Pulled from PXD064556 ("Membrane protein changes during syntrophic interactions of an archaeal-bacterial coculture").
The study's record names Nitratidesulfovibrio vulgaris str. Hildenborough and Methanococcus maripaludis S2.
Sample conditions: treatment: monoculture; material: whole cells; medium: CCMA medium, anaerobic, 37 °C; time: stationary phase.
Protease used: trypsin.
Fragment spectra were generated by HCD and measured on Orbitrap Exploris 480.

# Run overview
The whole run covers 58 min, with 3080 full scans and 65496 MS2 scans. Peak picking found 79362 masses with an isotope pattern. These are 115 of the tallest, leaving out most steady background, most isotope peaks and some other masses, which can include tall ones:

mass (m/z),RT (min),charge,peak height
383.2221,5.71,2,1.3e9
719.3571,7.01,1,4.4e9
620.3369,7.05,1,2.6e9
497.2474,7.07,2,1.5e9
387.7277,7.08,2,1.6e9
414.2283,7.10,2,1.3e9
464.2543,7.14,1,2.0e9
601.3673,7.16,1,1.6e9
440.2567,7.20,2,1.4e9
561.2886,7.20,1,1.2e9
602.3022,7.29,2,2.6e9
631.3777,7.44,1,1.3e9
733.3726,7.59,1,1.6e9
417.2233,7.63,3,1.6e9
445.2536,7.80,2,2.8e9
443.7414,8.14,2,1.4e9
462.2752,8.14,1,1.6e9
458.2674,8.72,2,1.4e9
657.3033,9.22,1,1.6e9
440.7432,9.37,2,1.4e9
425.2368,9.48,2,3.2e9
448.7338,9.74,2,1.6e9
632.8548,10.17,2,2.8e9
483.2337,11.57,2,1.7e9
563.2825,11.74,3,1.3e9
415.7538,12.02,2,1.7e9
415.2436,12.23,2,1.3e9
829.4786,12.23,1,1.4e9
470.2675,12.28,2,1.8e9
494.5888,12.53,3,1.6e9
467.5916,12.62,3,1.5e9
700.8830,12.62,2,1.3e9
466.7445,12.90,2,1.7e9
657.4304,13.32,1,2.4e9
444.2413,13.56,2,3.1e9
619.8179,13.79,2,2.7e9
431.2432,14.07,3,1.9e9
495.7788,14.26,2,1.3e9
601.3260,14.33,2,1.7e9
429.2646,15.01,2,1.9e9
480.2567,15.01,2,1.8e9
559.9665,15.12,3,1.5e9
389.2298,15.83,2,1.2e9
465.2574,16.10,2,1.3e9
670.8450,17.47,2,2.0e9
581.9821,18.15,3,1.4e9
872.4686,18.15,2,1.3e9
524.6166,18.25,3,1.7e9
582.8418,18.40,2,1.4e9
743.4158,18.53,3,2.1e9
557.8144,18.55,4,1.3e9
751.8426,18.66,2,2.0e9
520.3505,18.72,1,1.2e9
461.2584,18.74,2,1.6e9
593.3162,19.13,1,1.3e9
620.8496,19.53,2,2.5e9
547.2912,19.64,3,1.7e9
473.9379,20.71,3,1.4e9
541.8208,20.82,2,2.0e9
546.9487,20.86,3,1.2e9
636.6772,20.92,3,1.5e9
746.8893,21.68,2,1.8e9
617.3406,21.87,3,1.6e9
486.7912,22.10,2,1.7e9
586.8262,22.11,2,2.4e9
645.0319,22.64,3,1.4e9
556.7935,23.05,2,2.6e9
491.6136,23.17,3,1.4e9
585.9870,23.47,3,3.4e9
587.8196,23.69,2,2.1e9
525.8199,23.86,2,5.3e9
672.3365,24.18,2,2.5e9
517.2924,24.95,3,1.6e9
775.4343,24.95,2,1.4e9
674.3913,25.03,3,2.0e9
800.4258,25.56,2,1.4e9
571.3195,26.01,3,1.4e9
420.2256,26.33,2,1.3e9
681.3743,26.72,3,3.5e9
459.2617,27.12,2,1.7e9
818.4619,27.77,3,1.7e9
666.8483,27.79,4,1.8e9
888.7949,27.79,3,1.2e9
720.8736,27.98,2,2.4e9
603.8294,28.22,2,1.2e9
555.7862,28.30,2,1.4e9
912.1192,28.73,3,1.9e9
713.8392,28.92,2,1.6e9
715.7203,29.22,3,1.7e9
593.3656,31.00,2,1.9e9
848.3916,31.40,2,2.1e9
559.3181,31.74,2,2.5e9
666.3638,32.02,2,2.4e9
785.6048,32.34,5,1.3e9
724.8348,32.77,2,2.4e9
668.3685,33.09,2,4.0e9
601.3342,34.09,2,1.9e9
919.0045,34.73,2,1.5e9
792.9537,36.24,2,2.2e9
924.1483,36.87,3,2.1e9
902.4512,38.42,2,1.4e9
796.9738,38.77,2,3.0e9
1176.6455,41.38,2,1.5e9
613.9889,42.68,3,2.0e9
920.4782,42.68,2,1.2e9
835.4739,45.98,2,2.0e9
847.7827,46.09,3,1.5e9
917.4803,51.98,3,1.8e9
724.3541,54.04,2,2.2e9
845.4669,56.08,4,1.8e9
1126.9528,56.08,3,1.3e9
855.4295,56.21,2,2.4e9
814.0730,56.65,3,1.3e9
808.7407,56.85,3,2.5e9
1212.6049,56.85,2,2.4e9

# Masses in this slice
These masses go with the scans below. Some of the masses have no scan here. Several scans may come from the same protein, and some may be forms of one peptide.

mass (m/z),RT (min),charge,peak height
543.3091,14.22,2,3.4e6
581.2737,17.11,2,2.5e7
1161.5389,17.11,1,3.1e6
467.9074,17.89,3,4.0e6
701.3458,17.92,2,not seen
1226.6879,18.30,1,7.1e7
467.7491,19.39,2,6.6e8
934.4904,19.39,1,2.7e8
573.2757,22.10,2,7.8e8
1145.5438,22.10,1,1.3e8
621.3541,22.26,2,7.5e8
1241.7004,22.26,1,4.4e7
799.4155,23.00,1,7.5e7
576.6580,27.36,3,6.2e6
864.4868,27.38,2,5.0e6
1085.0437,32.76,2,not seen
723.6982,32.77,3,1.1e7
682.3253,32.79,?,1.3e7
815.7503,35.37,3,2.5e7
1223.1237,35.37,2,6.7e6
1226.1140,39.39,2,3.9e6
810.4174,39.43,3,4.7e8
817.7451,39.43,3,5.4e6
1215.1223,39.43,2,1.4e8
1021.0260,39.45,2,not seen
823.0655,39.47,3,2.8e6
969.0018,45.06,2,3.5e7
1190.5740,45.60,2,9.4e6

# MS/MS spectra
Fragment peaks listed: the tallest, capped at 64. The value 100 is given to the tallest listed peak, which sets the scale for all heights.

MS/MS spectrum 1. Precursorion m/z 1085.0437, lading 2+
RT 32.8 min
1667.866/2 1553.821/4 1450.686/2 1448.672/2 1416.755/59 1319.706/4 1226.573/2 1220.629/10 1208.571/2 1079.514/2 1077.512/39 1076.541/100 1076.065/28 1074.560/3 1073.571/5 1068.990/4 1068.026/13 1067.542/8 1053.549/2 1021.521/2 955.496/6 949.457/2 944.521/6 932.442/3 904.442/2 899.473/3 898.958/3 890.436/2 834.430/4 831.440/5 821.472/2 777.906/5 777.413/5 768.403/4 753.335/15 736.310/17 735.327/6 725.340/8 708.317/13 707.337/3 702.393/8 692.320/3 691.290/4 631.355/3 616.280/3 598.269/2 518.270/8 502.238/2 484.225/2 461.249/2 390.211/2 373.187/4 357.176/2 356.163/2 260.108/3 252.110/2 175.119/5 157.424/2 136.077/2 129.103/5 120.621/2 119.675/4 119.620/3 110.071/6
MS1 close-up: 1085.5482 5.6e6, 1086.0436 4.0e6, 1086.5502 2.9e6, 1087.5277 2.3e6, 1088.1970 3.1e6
Rank 1: QMLENHPVFELEALGASQR
Confidence in the match: very high, 99%
Labelled peaks: 110.071: H immonium | 175.119: y1 | 252.110: internal NH | 260.108: b2 | 356.163: b3-NH3 | 357.176: internal LEN | 373.187: b3 | 390.211: y3 | 461.249: y4 | 484.225: b4-H2O | 502.238: b4 | 518.270: y5 | 598.269: b5-H2O | 616.280: b5 | 631.355: y6 | 702.393: y7 | 725.340: b12-H2O 2+ | 735.327: b6-H2O | 736.310: b6-NH3 | 753.335: b6 | 768.403: y14-H2O 2+ | 777.413: y14 2+ | 831.440: y8 | 834.430: y15 2+ | 890.436: b16 2+ | 898.958: y16 2+ | 932.442: b8-NH3 | 944.521: y9 | 949.457: b8 | 955.496: y17 2+ | 1073.571: y10 | 1076.541: parent-NH3 2+ | 1079.514: b9-NH3 | 1220.629: y11 | 1319.706: y12 | 1416.755: y13 | 1450.686: b12-NH3 | 1553.821: y14 | 1667.866: y15

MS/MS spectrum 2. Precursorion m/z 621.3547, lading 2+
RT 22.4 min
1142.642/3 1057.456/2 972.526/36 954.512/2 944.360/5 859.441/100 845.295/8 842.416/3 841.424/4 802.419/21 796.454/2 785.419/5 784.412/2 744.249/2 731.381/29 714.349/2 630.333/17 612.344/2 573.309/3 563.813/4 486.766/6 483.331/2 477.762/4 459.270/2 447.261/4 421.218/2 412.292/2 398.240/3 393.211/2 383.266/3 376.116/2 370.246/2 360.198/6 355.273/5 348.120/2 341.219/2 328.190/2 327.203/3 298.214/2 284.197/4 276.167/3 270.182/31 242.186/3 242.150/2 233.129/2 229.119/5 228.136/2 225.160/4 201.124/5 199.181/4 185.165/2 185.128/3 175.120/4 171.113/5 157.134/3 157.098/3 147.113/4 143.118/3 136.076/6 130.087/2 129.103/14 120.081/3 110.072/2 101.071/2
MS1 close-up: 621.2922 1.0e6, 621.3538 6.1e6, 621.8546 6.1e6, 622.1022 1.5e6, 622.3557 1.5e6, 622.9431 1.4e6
Rank 1: VGILGATGNVGQR
Confidence in the match: very high, 99%
Labelled peaks: 101.071: Q immonium | 129.103: a2 | 143.118: internal GI-CO | 157.098: b2 | 171.113: internal GI | 175.120: y1 | 242.150: internal LGA | 242.186: a3 | 270.182: b3 | 284.197: internal GIL | 341.219: internal GILG | 355.273: a4 | 360.198: y3 | 383.266: b4 | 421.218: y9-H2O 2+ | 459.270: y4 | 477.762: y10-H2O 2+ | 486.766: y10 2+ | 573.309: y5 | 612.344: parent-H2O 2+ | 630.333: y6 | 714.349: y7-NH3 | 731.381: y7 | 784.412: y8-H2O | 802.419: y8 | 841.424: y9-H2O | 842.416: y9-NH3 | 859.441: y9 | 954.512: y10-H2O | 972.526: y10

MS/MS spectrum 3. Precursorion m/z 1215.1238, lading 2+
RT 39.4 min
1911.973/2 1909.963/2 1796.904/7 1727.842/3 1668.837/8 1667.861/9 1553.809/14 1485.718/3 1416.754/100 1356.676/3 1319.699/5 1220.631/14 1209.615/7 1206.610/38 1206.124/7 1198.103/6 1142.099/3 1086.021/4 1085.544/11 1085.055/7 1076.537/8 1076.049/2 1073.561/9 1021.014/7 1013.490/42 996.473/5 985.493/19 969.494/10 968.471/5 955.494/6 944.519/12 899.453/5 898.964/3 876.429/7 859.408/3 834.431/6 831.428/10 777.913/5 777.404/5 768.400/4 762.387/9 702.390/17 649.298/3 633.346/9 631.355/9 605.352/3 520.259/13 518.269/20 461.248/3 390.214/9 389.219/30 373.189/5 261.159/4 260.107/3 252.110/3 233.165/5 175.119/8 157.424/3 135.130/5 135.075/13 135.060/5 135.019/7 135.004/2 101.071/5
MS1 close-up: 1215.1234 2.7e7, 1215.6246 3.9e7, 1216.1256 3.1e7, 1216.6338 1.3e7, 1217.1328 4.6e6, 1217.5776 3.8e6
Against scan 1, the neutral mass is about 260.16 Da heavier. Recurring here: scan 1's y11, y12, y13, y14, y14 2+, y15, y15 2+ and y17 2+. Moved by the same mass: that scan's b2 to 520.259 (b4 here), b3 to 633.346 (b5 here), b4 to 762.387 (b6 here), b5 to 876.429 (b7 here), b6 to 1013.490 (b8 here).
Rank 1: FIQMLENHPVFELEALGASQR
Confidence in the match: very high, 99%
Labelled peaks: 101.071: Q immonium | 175.119: y1 | 233.165: a2 | 252.110: internal NH | 260.107: internal QM | 261.159: b2 | 373.189: internal IQM | 389.219: b3 | 390.214: y3 | 461.248: y4 | 518.269: y5 | 520.259: b4 | 605.352: a5 | 631.355: y6 | 633.346: b5 | 702.390: y7 | 762.387: b6 | 768.400: y14-H2O 2+ | 777.404: y14 2+ | 831.428: y8 | 834.431: y15 2+ | 859.408: b7-NH3 | 876.429: b7 | 944.519: y9 | 955.494: y17 2+ | 985.493: a8 | 1013.490: b8 | 1021.014: y18 2+ | 1073.561: y10 | 1076.537: y19-NH3 2+ | 1206.124: parent-H2O 2+ | 1206.610: parent-NH3 2+ | 1209.615: b10 | 1220.631: y11 | 1319.699: y12 | 1356.676: b11 | 1416.754: y13 | 1485.718: b12 | 1553.809: y14 | 1667.861: y15 | 1727.842: b14 | 1796.904: y16 | 1911.973: b16

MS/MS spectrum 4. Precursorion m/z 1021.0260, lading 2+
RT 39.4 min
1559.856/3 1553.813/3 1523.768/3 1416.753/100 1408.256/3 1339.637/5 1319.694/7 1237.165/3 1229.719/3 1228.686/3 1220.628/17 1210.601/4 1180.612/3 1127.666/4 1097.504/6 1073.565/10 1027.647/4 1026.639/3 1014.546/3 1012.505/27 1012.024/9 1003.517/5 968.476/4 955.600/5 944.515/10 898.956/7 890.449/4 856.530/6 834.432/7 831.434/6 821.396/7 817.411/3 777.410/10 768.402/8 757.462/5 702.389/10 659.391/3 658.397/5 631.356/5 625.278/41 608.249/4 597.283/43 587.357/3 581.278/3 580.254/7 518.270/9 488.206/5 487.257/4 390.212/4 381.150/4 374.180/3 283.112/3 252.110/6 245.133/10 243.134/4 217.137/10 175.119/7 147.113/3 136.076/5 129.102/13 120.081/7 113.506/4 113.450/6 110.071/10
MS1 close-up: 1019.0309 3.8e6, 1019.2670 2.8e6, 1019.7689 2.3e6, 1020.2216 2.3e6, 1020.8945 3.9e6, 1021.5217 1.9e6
Compared with scan 1, the neutral mass is about 128.04 Da lighter. Shared peaks include that scan's y10, y11, y12, y13, y14, y14 2+, y15 2+ and y16 2+.
Rank 1: MLENHPVFELEALGASQR
Confidence in the match: high, 90%
Labelled peaks: 110.071: H immonium | 120.081: F immonium | 175.119: y1 | 217.137: a2 | 243.134: internal LE | 245.133: b2 | 252.110: internal NH | 374.180: b3 | 381.150: internal ENH | 390.212: y3 | 518.270: y5 | 597.283: b10-NH3 2+ | 608.249: b5-NH3 | 625.278: b5 | 631.356: y6 | 702.389: y7 | 768.402: y14-H2O 2+ | 777.410: y14 2+ | 817.411: b15-H2O 2+ | 821.396: b7 | 831.434: y8 | 834.432: y15 2+ | 890.449: y16-NH3 2+ | 898.956: y16 2+ | 944.515: y9 | 968.476: b8 | 1012.024: parent-H2O 2+ | 1012.505: parent-NH3 2+ | 1073.565: y10 | 1097.504: b9 | 1210.601: b10 | 1220.628: y11 | 1319.694: y12 | 1339.637: b11 | 1416.753: y13 | 1523.768: b13 | 1553.813: y14

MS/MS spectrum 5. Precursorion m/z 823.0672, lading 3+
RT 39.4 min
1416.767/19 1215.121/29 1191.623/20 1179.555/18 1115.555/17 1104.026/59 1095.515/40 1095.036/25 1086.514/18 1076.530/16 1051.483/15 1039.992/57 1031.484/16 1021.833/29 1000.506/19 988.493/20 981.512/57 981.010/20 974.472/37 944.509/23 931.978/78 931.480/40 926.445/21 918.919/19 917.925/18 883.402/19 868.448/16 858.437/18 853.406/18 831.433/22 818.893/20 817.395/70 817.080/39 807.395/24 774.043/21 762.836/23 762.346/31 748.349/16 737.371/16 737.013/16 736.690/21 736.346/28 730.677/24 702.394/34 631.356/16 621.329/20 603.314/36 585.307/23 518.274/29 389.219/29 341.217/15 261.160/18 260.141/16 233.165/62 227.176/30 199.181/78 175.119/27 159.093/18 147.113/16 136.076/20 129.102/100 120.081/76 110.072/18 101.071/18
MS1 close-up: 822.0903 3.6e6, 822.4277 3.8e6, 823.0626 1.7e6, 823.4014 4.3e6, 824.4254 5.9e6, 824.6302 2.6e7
Against scan 3, this peptide measures about 37.95 Da heavier. Shared peaks include that scan's b3, y1, y5, y6, y7, y8, y9 and y13. Moved by the same mass, divided by the ion's charge: scan 3's y17 2+ to 974.472, y18 2+ to 1039.992.
Rank 1: FIQMLENHPVFELEALGASQR and a calcium ion in place of two protons (+37.947 Da), position not fixed by the fragments
Confidence in the match: high, 90%
Labelled peaks: 101.071: Q immonium | 110.072: H immonium | 120.081: F immonium | 175.119: y1 | 233.165: a2 | 261.160: b2 | 389.219: b3 | 518.274: y5 | 631.356: y6 | 702.394: y7 | 736.346: y19 3+ | 762.346: b12 2+ | 774.043: y20 3+ | 817.080: parent-H2O 3+ | 817.395: parent-NH3 3+ | 818.893: b13 2+ | 831.433: y8 | 883.402: b14 2+ | 917.925: y16 2+ | 918.919: b15 2+ | 944.509: y9 | 974.472: y17 2+ | 1031.484: y18-NH3 2+ | 1039.992: y18 2+ | 1095.036: y19-H2O 2+ | 1095.515: y19-NH3 2+ | 1104.026: y19 2+ | 1416.767: y13

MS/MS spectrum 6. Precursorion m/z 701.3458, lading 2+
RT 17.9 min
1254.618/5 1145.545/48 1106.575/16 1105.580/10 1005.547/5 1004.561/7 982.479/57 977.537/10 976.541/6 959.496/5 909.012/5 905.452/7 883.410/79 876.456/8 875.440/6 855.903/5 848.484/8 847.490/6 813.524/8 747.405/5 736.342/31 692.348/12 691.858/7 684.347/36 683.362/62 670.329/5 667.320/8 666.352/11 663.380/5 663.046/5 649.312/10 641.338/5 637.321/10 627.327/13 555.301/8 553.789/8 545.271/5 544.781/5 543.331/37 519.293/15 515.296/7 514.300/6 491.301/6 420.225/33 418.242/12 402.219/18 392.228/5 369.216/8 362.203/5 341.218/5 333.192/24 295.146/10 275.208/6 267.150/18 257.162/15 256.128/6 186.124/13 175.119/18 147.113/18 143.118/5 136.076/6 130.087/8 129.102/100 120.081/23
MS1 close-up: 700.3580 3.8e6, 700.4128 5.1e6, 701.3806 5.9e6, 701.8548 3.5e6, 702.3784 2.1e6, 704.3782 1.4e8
Rank 1: AGKYVFSNASAMR
Confidence in the match: high, 90%
Labelled peaks: 120.081: F immonium | 136.076: Y immonium | 175.119: y1 | 257.162: b3 | 392.228: a4 | 420.225: b4 | 491.301: a5 | 519.293: b5 | 637.321: y11 2+ | 649.312: y6 | 692.348: parent-H2O 2+ | 736.342: y7 | 883.410: y8 | 982.479: y9 | 1145.545: y10

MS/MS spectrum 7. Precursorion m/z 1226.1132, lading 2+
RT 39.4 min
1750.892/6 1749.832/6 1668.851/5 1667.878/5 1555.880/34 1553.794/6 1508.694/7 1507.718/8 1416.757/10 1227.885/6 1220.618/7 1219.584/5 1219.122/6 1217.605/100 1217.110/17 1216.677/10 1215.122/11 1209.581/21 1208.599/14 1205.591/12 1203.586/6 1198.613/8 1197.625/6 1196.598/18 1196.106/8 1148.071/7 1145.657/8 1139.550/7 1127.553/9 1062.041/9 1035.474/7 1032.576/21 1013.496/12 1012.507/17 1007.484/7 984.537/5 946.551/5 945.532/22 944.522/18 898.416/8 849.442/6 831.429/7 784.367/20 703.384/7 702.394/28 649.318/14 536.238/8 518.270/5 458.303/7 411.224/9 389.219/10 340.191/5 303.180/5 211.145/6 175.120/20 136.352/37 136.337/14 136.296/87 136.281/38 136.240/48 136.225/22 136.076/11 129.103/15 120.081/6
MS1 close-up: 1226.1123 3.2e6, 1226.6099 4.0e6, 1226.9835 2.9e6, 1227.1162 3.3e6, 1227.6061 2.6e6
Against scan 3, this peptide measures about 21.98 Da heavier. Recurring here: that scan's y5, y7, y8, y9, y11, y13, y14 and y15. Moved by the same mass: that scan's b6 to 784.367, b7 to 898.416, b8 to 1035.474, b12 to 1507.718, b14 to 1749.832.
Rank 1: FIQMLENHPVFELEALGASQR plus a sodium ion in place of a proton (+21.982 Da), site not determined
Confidence in the match: high, 90%
Labelled peaks: 120.081: F immonium | 175.120: y1 | 303.180: y2 | 389.219: b3 | 518.270: y5 | 702.394: y7 | 784.367: b6 | 831.429: y8 | 898.416: b7 | 944.522: y9 | 945.532: y9 isotope | 1007.484: a8 | 1035.474: b8 | 1217.110: parent-H2O 2+ | 1217.605: parent-NH3 2+ | 1220.618: y11 | 1416.757: y13 | 1507.718: b12 | 1553.794: y14 | 1667.878: y15 | 1749.832: b14

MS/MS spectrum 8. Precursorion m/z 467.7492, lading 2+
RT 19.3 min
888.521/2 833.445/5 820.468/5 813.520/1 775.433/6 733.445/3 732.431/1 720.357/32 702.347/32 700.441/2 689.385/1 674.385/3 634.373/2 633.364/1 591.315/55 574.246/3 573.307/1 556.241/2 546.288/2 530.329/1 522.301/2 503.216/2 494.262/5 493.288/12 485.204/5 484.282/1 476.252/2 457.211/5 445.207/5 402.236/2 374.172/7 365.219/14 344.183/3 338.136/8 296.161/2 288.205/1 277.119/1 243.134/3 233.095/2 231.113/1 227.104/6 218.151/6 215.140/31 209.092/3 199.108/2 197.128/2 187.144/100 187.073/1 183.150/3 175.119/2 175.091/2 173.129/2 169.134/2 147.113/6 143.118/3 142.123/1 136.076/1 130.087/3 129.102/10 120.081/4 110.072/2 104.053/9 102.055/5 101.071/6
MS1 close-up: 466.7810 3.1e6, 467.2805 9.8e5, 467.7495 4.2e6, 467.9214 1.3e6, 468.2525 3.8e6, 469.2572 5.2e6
Rank 1: TLEPEFAK
Confidence in the match: very high, 99%
Labelled peaks: 102.055: E immonium | 120.081: F immonium | 129.102: y1-H2O | 130.087: y1-NH3 | 147.113: y1 | 187.144: a2 | 197.128: b2-H2O | 199.108: internal EP-CO | 209.092: internal EP-H2O | 215.140: b2 | 218.151: y2 | 227.104: internal EP | 243.134: internal LE | 277.119: internal EF | 296.161: y5 2+ | 344.183: b3 | 365.219: y3 | 374.172: internal PEF | 445.207: internal PEFA | 476.252: y4-H2O | 494.262: y4 | 503.216: internal EPEF | 573.307: y5-H2O | 591.315: y5 | 702.347: y6-H2O | 720.357: y6 | 833.445: y7

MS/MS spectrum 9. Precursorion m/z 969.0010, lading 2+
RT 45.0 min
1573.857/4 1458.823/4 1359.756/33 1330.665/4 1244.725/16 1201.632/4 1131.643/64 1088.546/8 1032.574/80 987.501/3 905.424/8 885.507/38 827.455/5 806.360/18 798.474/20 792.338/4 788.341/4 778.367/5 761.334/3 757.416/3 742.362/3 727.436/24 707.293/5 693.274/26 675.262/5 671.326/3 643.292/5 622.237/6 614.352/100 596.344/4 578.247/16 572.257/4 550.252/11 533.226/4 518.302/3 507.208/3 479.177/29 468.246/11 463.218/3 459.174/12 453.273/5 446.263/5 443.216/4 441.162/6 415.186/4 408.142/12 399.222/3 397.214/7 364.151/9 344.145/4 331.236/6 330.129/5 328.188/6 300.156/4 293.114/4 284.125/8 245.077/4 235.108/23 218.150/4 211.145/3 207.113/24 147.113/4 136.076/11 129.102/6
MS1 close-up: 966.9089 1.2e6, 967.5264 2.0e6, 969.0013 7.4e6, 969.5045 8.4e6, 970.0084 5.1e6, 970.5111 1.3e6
Rank 1: AYEDVDIVFSALPADLAK
Confidence in the match: very high, 99%
Labelled peaks: 129.102: y1-H2O | 136.076: Y immonium | 147.113: y1 | 207.113: a2 | 211.145: internal LP | 218.150: y2 | 235.108: b2 | 245.077: internal ED | 284.125: internal PAD | 293.114: internal YE | 300.156: internal ADL | 328.188: internal VDI | 330.129: internal DVD | 331.236: y3 | 344.145: internal EDV | 364.151: b3 | 408.142: internal YED | 443.216: internal DVDI | 446.263: y4 | 459.174: internal EDVD | 468.246: internal PADLA | 479.177: b4 | 507.208: internal YEDV | 550.252: a5 | 578.247: b5 | 596.344: y6-H2O | 614.352: y6 | 675.262: b6-H2O | 693.274: b6 | 727.436: y7 | 778.367: a7 | 788.341: b7-H2O | 798.474: y8 | 806.360: b7 | 885.507: y9 | 905.424: b8 | 1032.574: y10 | 1131.643: y11 | 1244.725: y12 | 1359.756: y13 | 1458.823: y14 | 1573.857: y15
Probable co-eluting peptide: LGIPLLEITTEPDITSPK (2+), giving 757.416: y7 | 987.501: y9 | 1088.546: y10 | 1201.632: y11

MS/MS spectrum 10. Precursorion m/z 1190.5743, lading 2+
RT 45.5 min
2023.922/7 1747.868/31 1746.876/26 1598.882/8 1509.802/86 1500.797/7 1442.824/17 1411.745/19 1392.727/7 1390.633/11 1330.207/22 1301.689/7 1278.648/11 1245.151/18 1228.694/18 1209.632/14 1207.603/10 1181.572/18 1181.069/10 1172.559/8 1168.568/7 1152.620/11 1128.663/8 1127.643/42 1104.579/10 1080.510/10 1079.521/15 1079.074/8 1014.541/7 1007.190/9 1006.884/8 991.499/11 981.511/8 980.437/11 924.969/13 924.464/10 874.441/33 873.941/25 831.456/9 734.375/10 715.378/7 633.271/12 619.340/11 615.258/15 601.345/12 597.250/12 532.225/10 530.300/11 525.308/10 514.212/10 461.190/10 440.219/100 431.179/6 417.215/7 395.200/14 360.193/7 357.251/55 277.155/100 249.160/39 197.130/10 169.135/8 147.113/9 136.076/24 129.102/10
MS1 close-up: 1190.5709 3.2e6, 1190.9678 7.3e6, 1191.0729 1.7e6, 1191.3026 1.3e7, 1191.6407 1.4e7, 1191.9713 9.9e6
Rank 1: TTEEATPEEIAKVMDDFDPLK as its M+1 isotope
Confidence in the match: high, 90%
Labelled peaks: 129.102: y1-H2O | 147.113: y1 | 357.251: y3 | 431.179: internal TEEA | 461.190: b4 | 514.212: b5-H2O | 532.225: b5 | 601.345: y5-H2O | 615.258: b6-H2O | 619.340: y5 | 633.271: b6 | 734.375: y6 | 873.941: y15 2+ | 874.441: y15 2+ isotope | 924.464: y16 2+ | 924.969: y16 2+ isotope | 980.437: y8 | 1079.521: y9 | 1080.510: y19-NH3 2+ | 1181.069: parent-H2O 2+ | 1181.572: parent-NH3 2+ | 1207.603: y10 | 1278.648: y11 | 1746.876: y15 | 1747.868: y15 isotope
Probable co-eluting peptide: IYYIPVYGLANFEINSDGVTLTPAKTENVQIK (3+), giving 277.155: b2 | 440.219: b3 | 831.456: y7 | 1127.643: y10 | 1228.694: y11 | 1442.824: y13

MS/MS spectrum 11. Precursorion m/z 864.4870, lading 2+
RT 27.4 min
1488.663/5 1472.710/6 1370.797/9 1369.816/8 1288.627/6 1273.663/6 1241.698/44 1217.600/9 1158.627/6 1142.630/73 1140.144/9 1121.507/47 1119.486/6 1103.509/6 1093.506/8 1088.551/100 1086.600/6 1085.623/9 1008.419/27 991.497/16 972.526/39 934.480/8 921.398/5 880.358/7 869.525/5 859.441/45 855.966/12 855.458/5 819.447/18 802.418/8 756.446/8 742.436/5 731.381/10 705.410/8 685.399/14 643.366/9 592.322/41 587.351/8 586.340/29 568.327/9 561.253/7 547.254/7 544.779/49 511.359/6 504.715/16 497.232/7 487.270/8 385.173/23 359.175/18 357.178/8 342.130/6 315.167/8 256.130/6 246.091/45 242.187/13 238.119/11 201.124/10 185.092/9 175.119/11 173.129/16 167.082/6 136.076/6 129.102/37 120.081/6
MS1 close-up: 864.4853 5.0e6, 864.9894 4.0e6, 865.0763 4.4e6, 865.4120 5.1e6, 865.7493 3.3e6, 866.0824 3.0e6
Compared with scan 2, the neutral mass is about 486.26 Da heavier. Shared peaks include that scan's y1, y7, y8, y9 and y10. Shifted by that mass: that scan's b2 to 643.366 (b6 here), b3 to 756.446 (b7 here), b4 to 869.525 (b8 here).
Rank 1: MNIKVGILGATGNVGQR
Confidence in the match: very high, 99%
Labelled peaks: 175.119: y1 | 246.091: b2 | 359.175: b3 | 487.270: b4 | 568.327: b5-H2O | 586.340: b5 | 643.366: b6 | 685.399: y14 2+ | 731.381: y7 | 756.446: b7 | 802.418: y8 | 855.966: parent-NH3 2+ | 859.441: y9 | 869.525: b8 | 972.526: y10 | 1142.630: y12 | 1241.698: y13
Probable co-eluting peptide: TVEM[Oxidation]HHEQLPSAEPGDNIGFNVR (3+), giving 201.124: b2 | 592.322: y5 | 705.410: y6 | 819.447: y7 | 880.358: b7 | 934.480: y8 | 991.497: y9 | 1008.419: b8 | 1088.551: y10 | 1121.507: b9 | 1217.600: y11 | 1288.627: y12 | 1472.710: y14

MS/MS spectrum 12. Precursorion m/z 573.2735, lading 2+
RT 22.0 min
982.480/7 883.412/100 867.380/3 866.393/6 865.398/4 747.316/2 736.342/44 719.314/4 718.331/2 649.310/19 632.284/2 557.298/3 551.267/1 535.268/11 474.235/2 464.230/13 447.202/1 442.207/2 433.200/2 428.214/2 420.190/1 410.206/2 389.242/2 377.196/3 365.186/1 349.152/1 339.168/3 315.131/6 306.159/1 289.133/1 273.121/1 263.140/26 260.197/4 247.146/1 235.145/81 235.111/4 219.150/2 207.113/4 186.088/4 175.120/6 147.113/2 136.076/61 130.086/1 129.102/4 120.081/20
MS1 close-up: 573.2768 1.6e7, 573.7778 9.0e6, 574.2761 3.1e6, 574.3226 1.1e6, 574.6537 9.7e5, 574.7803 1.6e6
Compared with scan 6, this peptide measures about 256.14 Da lighter. Shared peaks include that scan's y1, y6, y7, y8 and y9.
Rank 1: YVFSNASAMR
Confidence in the match: very high, 99%
Labelled peaks: 120.081: F immonium | 136.076: Y immonium | 175.120: y1 | 186.088: internal NA | 219.150: internal VF-CO | 235.145: a2 | 247.146: internal VF | 263.140: b2 | 273.121: internal SNA | 289.133: y2-NH3 | 306.159: y2 | 349.152: internal FSN | 377.196: y3 | 410.206: b3 | 420.190: internal FSNA | 433.200: y8-H2O 2+ | 442.207: y8 2+ | 447.202: y4-NH3 | 464.230: y4 | 535.268: y5 | 632.284: y6-NH3 | 649.310: y6 | 718.331: y7-H2O | 719.314: y7-NH3 | 736.342: y7 | 865.398: y8-H2O | 866.393: y8-NH3 | 883.412: y8 | 982.480: y9

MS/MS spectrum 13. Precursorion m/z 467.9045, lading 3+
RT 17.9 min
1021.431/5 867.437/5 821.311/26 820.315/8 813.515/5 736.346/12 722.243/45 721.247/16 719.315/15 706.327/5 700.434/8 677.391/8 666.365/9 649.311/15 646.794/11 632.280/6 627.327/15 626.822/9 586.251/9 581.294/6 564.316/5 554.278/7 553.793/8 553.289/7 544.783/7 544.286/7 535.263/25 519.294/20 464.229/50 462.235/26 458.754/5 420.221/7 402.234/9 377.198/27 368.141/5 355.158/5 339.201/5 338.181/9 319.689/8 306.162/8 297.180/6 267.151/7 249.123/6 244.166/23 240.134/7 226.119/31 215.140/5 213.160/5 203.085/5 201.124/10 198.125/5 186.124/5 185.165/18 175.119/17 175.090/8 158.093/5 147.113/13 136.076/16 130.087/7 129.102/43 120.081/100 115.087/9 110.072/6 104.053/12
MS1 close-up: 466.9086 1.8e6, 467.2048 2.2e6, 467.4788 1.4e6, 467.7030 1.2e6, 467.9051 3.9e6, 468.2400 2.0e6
The same neutral mass as scan 6, at another charge and at about the same time. The peaks in common include scan 6's b4, b5, y1, y6 and y7.
Rank 1: AGKYVFSNASAMR
Confidence in the match: very high, 99%
Labelled peaks: 104.053: M immonium | 120.081: b3-H2O 2+ | 136.076: Y immonium | 158.093: y1-NH3 | 175.090: internal AM-CO | 175.119: y1 | 186.124: internal GK | 203.085: internal AM | 240.134: b3-NH3 | 306.162: y2 | 377.198: y3 | 420.221: b4 | 464.229: y4 | 519.294: b5 | 535.263: y5 | 632.280: y6-NH3 | 649.311: y6 | 666.365: b6 | 719.315: y7-NH3 | 736.346: y7 | 867.437: b8

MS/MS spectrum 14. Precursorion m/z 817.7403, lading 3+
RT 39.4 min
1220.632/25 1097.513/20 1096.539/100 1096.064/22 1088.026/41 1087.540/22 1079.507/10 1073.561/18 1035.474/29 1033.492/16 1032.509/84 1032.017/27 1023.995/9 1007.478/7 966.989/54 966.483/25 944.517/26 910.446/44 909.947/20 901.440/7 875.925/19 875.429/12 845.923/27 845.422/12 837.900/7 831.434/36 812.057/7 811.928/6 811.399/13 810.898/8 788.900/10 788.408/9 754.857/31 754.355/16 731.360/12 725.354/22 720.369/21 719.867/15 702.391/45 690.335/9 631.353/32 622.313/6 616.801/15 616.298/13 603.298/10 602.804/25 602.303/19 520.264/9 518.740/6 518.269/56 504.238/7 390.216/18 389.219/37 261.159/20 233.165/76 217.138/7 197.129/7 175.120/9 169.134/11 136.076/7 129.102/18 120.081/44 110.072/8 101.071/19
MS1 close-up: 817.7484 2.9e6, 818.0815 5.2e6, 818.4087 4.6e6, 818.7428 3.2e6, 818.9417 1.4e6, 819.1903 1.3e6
The same neutral mass and time as scan 7, whose b3, b8, y5, y7, y8, y9 and y11 are here too. So this is probably the same peptide, although on its own this scan gives no match.
Rank 1: no peptide assigned

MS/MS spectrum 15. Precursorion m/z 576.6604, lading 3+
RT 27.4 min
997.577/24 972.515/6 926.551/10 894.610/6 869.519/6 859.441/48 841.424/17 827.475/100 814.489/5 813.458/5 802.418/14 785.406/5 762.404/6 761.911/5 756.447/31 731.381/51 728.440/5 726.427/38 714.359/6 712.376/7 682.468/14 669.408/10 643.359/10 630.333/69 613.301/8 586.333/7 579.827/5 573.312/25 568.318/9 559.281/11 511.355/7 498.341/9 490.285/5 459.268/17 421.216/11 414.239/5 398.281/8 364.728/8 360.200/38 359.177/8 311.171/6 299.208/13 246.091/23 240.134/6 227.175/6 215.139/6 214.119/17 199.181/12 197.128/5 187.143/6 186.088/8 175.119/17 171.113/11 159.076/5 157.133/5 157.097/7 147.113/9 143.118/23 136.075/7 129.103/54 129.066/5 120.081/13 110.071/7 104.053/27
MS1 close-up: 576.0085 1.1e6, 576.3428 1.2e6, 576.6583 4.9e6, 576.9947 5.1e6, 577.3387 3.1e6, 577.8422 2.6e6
Same neutral mass as scan 11, in a different charge state and at about the same time. Shared peaks include that scan's b5, b6, b7, y1, y7, y8, y9 and y10.
Rank 1: MNIKVGILGATGNVGQR
Confidence in the match: very high, 99%
Labelled peaks: 104.053: M immonium | 129.066: internal GA | 143.118: internal GI-CO | 159.076: internal TG | 171.113: internal GI | 175.119: y1 | 186.088: internal GQ | 199.181: internal IL-CO | 227.175: internal IL | 246.091: b2 | 359.177: b3 | 360.200: y3 | 421.216: y9-H2O 2+ | 459.268: y4 | 573.312: y5 | 586.333: b5 | 613.301: y6-NH3 | 630.333: y6 | 643.359: b6 | 714.359: y7-NH3 | 731.381: y7 | 756.447: b7 | 802.418: y8 | 841.424: y9-H2O | 859.441: y9 | 926.551: b9 | 972.515: y10
Probable co-eluting peptide: GVGITGGNPLLR (2+), giving 157.097: b2 | 214.119: b3 | 498.341: y4 | 669.408: y6 | 726.427: y7 | 827.475: y8 | 997.577: y10

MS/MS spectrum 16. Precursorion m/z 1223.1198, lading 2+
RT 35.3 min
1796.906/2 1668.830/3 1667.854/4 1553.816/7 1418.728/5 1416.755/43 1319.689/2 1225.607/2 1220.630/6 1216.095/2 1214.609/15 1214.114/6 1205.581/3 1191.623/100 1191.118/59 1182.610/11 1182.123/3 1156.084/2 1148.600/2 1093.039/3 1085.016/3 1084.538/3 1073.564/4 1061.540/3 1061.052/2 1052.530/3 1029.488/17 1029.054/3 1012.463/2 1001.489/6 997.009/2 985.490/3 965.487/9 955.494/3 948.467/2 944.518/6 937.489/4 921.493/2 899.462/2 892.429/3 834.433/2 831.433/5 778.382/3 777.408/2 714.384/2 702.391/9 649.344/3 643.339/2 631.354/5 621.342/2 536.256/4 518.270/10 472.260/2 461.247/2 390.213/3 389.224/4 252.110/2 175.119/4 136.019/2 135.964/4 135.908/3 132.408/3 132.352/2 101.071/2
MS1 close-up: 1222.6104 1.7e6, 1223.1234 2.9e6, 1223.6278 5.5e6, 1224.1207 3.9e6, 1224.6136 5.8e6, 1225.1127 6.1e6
Against scan 3, the neutral mass is about 15.99 Da heavier. The peaks in common include scan 3's y12, y13, y14, y14 2+, y15, y15 2+, y16 and y17 2+. Moved by the same mass: that scan's b4 to 536.256, b5 to 649.344, b6 to 778.382, b7 to 892.429, b8 to 1029.488.
Rank 1: FIQM[Oxidation]LENHPVFELEALGASQR
Confidence in the match: very high, 99%
Labelled peaks: 101.071: Q immonium | 175.119: y1 | 252.110: internal NH | 389.224: b3 | 390.213: y3 | 461.247: y4 | 472.260: b4-CH4SO | 518.270: y5 | 536.256: b4 | 621.342: a5 | 631.354: y6 | 649.344: b5 | 702.391: y7 | 714.384: b6-CH4SO | 777.408: y14 2+ | 778.382: b6 | 831.433: y8 | 834.433: y15 2+ | 892.429: b7 | 944.518: y9 | 955.494: y17 2+ | 965.487: b8-CH4SO | 1001.489: a8 | 1012.463: b8-NH3 | 1029.488: b8 | 1073.564: y10 | 1084.538: y19-NH3 2+ | 1093.039: y19 2+ | 1191.118: parent-CH4SO 2+ | 1191.623: parent-CH4SO 2+ isotope | 1214.114: parent-H2O 2+ | 1214.609: parent-NH3 2+ | 1220.630: y11 | 1225.607: b10 | 1319.689: y12 | 1416.755: y13 | 1553.816: y14 | 1667.854: y15 | 1796.906: y16

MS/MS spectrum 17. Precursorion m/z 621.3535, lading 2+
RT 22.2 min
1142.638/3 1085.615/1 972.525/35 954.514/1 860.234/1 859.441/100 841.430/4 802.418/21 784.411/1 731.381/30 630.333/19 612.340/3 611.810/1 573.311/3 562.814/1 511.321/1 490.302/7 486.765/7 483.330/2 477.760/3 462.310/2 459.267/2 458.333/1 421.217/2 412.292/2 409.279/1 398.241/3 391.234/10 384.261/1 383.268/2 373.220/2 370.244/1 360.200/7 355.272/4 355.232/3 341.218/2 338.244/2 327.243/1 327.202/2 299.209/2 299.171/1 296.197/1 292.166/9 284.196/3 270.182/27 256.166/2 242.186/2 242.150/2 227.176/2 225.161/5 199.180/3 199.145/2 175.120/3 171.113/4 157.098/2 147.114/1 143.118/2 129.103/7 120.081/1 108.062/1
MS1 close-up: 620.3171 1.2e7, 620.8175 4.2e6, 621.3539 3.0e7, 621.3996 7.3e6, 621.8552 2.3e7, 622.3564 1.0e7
The same precursor as scan 2 and at about the same time. Shared peaks include that scan's y4, y5, y6, y7, y8, y9, y10 and y10 2+.
Rank 1: VGILGATGNVGQR
Confidence in the match: very high, 99%
Labelled peaks: 129.103: a2 | 143.118: internal GI-CO | 157.098: b2 | 171.113: internal GI | 175.120: y1 | 199.180: internal IL-CO | 227.176: internal IL | 242.150: internal LGA | 242.186: a3 | 270.182: b3 | 284.196: internal GIL | 341.218: internal GILG | 355.232: internal ILGA | 355.272: a4 | 360.200: y3 | 383.268: b4 | 421.217: y9-H2O 2+ | 459.267: y4 | 477.760: y10-H2O 2+ | 483.330: a6 | 486.765: y10 2+ | 511.321: b6 | 562.814: y12-H2O 2+ | 573.311: y5 | 630.333: y6 | 731.381: y7 | 784.411: y8-H2O | 802.418: y8 | 841.430: y9-H2O | 859.441: y9 | 954.514: y10-H2O | 972.525: y10 | 1085.615: y11 | 1142.638: y12

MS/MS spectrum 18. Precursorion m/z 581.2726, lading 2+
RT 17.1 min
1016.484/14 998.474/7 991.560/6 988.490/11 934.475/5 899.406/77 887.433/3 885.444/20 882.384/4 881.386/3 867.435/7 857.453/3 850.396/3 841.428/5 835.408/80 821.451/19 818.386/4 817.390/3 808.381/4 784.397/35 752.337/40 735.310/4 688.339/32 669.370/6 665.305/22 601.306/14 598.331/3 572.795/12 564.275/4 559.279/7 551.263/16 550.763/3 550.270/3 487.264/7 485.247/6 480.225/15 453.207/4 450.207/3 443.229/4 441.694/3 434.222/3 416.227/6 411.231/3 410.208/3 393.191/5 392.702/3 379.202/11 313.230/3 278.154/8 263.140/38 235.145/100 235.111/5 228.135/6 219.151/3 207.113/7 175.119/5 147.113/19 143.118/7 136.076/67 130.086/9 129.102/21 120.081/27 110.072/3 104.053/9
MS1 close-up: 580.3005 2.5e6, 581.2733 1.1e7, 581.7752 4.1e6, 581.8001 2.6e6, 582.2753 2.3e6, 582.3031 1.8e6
Compared with scan 12, the neutral mass is about 16.00 Da heavier. Recurring here: that scan's b2, b3 and y1. Shifted by that mass: that scan's y3 to 393.191, y4 to 480.225, y5 to 551.263, y6 to 665.305, y7 to 752.337.
Rank 1: YVFSNASAM[Oxidation]R
Confidence in the match: very high, 99%
Labelled peaks: 104.053: M immonium | 120.081: F immonium | 136.076: Y immonium | 175.119: y1 | 235.145: a2 | 263.140: b2 | 393.191: y3 | 410.208: b3 | 416.227: y4-CH4SO | 441.694: y8-NH3 2+ | 450.207: y8 2+ | 480.225: y4 | 487.264: y5-CH4SO | 551.263: y5 | 601.306: y6-CH4SO | 665.305: y6 | 688.339: y7-CH4SO | 735.310: y7-NH3 | 752.337: y7 | 835.408: y8-CH4SO | 882.384: y8-NH3 | 899.406: y8 | 934.475: y9-CH4SO | 998.474: y9

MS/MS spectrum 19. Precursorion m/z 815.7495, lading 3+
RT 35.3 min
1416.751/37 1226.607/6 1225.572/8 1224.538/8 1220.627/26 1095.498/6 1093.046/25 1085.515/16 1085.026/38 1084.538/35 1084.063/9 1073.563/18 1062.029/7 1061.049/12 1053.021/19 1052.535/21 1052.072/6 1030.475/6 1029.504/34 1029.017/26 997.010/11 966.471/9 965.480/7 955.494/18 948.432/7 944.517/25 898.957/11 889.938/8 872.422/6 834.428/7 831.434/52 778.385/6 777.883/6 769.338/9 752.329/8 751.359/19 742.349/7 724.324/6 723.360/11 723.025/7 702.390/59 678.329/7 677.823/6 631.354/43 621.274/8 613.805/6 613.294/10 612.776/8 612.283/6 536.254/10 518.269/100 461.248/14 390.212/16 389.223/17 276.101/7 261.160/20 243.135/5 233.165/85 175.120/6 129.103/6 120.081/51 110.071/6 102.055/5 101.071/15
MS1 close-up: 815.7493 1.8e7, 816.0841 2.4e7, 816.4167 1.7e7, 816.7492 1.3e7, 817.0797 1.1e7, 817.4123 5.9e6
The same neutral mass as scan 16, at another charge and at about the same time. Recurring here: that scan's y8, y9, y10, y11, y13, y15 2+, y17 2+ and y19 2+.
Rank 1: FIQM[Oxidation]LENHPVFELEALGASQR
Confidence in the match: very high, 99%
Labelled peaks: 101.071: Q immonium | 102.055: E immonium | 110.071: H immonium | 120.081: F immonium | 175.120: y1 | 233.165: a2 | 243.135: internal LE | 261.160: b2 | 276.101: internal QM[Oxidation] | 389.223: b3 | 390.212: y3 | 461.248: y4 | 518.269: y5 | 536.254: b4 | 631.354: y6 | 678.329: b11-NH3 2+ | 702.390: y7 | 742.349: b12-H2O 2+ | 751.359: b12 2+ | 778.385: b6 | 831.434: y8 | 834.428: y15 2+ | 872.422: b14 2+ | 889.938: y16-H2O 2+ | 898.957: y16 2+ | 944.517: y9 | 955.494: y17 2+ | 965.480: b8-CH4SO | 997.010: y18-CH4SO 2+ | 1029.017: y18 2+ | 1061.049: y19-CH4SO 2+ | 1073.563: y10 | 1084.538: y19-NH3 2+ | 1093.046: y19 2+ | 1220.627: y11 | 1416.751: y13

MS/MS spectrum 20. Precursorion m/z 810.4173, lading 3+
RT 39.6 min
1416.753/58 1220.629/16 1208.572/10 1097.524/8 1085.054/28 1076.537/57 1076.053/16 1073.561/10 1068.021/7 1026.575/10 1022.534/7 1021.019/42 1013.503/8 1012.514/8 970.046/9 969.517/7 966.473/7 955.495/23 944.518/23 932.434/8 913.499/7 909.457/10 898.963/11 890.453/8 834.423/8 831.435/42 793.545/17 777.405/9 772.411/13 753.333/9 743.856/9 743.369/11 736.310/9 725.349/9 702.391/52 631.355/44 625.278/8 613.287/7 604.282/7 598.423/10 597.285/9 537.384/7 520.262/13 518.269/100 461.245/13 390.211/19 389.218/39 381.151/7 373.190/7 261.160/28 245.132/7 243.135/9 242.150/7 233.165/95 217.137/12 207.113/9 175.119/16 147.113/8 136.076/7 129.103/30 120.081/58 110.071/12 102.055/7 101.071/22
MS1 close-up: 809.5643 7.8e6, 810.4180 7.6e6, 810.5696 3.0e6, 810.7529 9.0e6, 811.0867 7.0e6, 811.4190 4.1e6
Same neutral mass as scan 3, in a different charge state and at about the same time. Shared peaks include scan 3's y9, y10, y11, y13, y14 2+, y15 2+, y17 2+ and y18 2+.
Rank 1: FIQMLENHPVFELEALGASQR
Confidence in the match: very high, 99%
Labelled peaks: 101.071: Q immonium | 102.055: E immonium | 110.071: H immonium | 120.081: F immonium | 175.119: y1 | 217.137: internal ML-CO | 233.165: a2 | 242.150: internal IQ | 243.135: internal LE | 245.132: internal ML | 261.160: b2 | 373.190: y3-NH3 | 381.151: internal ENH | 389.218: b3 | 390.211: y3 | 461.245: y4 | 518.269: y5 | 520.262: b4 | 631.355: y6 | 702.391: y7 | 743.369: b12 2+ | 777.405: y14 2+ | 831.435: y8 | 834.423: y15 2+ | 898.963: y16 2+ | 944.518: y9 | 955.495: y17 2+ | 1012.514: y18-NH3 2+ | 1013.503: b8 | 1021.019: y18 2+ | 1073.561: y10 | 1076.053: y19-H2O 2+ | 1076.537: y19-NH3 2+ | 1085.054: y19 2+ | 1220.629: y11 | 1416.753: y13

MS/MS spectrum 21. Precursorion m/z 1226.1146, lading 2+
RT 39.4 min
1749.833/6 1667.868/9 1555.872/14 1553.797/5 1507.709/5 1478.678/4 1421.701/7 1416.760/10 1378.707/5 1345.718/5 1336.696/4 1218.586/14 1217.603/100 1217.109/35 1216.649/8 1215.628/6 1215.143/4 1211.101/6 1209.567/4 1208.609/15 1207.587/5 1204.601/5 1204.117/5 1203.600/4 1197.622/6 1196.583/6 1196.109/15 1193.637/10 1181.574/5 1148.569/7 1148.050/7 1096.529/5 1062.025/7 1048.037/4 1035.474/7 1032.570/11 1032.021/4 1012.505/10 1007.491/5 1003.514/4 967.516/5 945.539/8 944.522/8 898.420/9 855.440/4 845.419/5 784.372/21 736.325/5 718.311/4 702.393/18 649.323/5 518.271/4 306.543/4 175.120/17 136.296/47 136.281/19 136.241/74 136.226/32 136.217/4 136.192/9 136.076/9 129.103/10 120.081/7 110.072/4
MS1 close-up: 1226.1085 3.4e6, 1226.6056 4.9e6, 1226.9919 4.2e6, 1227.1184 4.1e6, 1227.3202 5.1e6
Rank 1: FIQMLENHPVFELEALGASQR, carrying a sodium ion in place of a proton (+21.982 Da) at an undetermined site
Confidence in the match: low, 40%
Lower-ranked matches: something else - low, 60%
Labelled peaks: 110.072: H immonium | 120.081: F immonium | 175.120: y1 | 518.271: y5 | 702.393: y7 | 784.372: b6 | 898.420: b7 | 944.522: y9 | 1035.474: b8 | 1203.600: y11-NH3 | 1217.109: parent-H2O 2+ | 1217.603: parent-NH3 2+ | 1416.760: y13 | 1507.709: b12 | 1667.868: y15 | 1749.833: b14

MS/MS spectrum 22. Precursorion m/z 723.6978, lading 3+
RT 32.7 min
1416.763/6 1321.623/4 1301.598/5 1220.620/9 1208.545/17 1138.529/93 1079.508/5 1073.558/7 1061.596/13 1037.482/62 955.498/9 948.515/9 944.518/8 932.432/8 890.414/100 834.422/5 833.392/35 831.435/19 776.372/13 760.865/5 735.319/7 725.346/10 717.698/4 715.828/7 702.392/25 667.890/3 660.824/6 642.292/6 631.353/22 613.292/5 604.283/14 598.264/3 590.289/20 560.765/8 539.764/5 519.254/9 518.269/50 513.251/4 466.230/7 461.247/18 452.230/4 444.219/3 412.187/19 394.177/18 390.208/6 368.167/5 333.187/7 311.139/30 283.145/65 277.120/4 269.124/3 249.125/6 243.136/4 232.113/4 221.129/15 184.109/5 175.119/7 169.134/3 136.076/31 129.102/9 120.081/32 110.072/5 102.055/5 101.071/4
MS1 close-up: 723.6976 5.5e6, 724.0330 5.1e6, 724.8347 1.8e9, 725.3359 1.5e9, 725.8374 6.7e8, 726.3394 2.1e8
The same neutral mass as scan 1, at another charge and at about the same time. Recurring here: that scan's y7, y8, y9, y10, y11, y13, y15 2+ and y17 2+.
Rank 1: QMLENHPVFELEALGASQR
Confidence in the match: very high, 99%
Labelled peaks: 101.071: a1 | 102.055: E immonium | 110.072: H immonium | 120.081: F immonium | 175.119: y1 | 232.113: a2 | 368.167: b6-H2O 2+ | 390.208: y3 | 444.219: y4-NH3 | 461.247: y4 | 466.230: b8-H2O 2+ | 518.269: y5 | 539.764: b9-H2O 2+ | 598.264: b5-H2O | 604.283: b10-H2O 2+ | 613.292: b10 2+ | 631.353: y6 | 660.824: b11-H2O 2+ | 702.392: y7 | 717.698: parent-H2O 3+ | 725.346: b12-H2O 2+ | 735.319: b6-H2O | 760.865: b13-H2O 2+ | 831.435: y8 | 834.422: y15 2+ | 932.432: b8-NH3 | 944.518: y9 | 955.498: y17 2+ | 1073.558: y10 | 1079.508: b9-NH3 | 1208.545: b10-NH3 | 1220.620: y11 | 1321.623: b11-NH3 | 1416.763: y13

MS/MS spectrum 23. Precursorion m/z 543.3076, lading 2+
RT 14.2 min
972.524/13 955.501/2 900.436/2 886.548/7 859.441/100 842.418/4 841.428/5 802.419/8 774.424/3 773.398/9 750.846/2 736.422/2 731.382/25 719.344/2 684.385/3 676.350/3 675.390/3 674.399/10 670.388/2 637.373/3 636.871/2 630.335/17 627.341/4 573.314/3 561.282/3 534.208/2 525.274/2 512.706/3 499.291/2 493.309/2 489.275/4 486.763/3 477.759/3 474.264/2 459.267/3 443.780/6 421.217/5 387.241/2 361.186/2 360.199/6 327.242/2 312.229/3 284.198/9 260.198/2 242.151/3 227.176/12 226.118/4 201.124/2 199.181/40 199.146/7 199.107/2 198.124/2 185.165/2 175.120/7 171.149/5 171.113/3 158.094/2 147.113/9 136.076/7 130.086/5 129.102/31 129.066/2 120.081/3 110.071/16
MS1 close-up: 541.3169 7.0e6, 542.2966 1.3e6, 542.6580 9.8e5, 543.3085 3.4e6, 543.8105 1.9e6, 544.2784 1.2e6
Compared with scan 17, the neutral mass is about 156.09 Da lighter. The peaks in common include that scan's y4, y5, y6, y7, y8, y9, y10 and y10 2+. Moved by the same mass: that scan's b4 to 227.176 (b2 here).
Rank 1: ILGATGNVGQR
Confidence in the match: very high, 99%
Labelled peaks: 129.066: internal GA | 158.094: y1-NH3 | 171.113: internal LG | 175.120: y1 | 199.181: a2 | 227.176: b2 | 242.151: internal LGA | 284.198: b3 | 360.199: y3 | 421.217: y9-H2O 2+ | 459.267: y4 | 477.759: y10-H2O 2+ | 486.763: y10 2+ | 573.314: y5 | 627.341: b7 | 630.335: y6 | 731.382: y7 | 802.419: y8 | 841.428: y9-H2O | 842.418: y9-NH3 | 859.441: y9 | 955.501: y10-NH3 | 972.524: y10

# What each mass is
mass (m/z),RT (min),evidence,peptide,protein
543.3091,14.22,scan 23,ILGATGNVGQR,asd
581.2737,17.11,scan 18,YVFSNASAM[Oxidation]R,asd
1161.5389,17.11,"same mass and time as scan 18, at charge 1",YVFSNASAM[Oxidation]R,asd
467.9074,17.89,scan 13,AGKYVFSNASAMR,asd
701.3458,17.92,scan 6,AGKYVFSNASAMR,asd
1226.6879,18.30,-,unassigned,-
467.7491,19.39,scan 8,TLEPEFAK,asd
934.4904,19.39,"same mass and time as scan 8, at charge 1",TLEPEFAK,asd
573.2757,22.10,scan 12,YVFSNASAMR,asd
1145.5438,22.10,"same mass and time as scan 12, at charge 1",YVFSNASAMR,asd
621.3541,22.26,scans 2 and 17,VGILGATGNVGQR,asd
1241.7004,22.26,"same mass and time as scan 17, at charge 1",VGILGATGNVGQR,asd
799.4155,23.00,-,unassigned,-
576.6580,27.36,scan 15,MNIKVGILGATGNVGQR,asd
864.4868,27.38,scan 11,MNIKVGILGATGNVGQR,asd
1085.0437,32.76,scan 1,QMLENHPVFELEALGASQR,asd
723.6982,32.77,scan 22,QMLENHPVFELEALGASQR,asd
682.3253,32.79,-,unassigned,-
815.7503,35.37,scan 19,FIQM[Oxidation]LENHPVFELEALGASQR,asd
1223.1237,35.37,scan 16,FIQM[Oxidation]LENHPVFELEALGASQR,asd
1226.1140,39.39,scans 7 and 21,FIQMLENHPVFELEALGASQR + a sodium ion in place of a proton (+21.982 Da) (site open),asd
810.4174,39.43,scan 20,FIQMLENHPVFELEALGASQR,asd
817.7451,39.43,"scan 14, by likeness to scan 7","FIQMLENHPVFELEALGASQR plus a sodium ion in place of a proton (+21.982 Da), site not determined",asd
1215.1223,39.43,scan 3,FIQMLENHPVFELEALGASQR,asd
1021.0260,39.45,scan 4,MLENHPVFELEALGASQR,asd
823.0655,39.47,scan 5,FIQMLENHPVFELEALGASQR with a calcium ion in place of two protons (+37.947 Da) (unlocalised),asd
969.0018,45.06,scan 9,AYEDVDIVFSALPADLAK,asd
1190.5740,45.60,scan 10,TTEEATPEEIAKVMDDFDPLK as its M+1 isotope,asd

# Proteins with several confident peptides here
- Scans 1, 2, 3, 4, 5, 6, 7, 8, 9, 10, 11, 12, 13, 15, 16, 17, 18, 19, 20, 22 and 23: 11 peptides of Aspartate-semialdehyde dehydrogenase (asd, Q6LXG0). These scans cover residues 1-38, 74-112 and 252-272 of its 348 residues. Scan 21 may belong here too.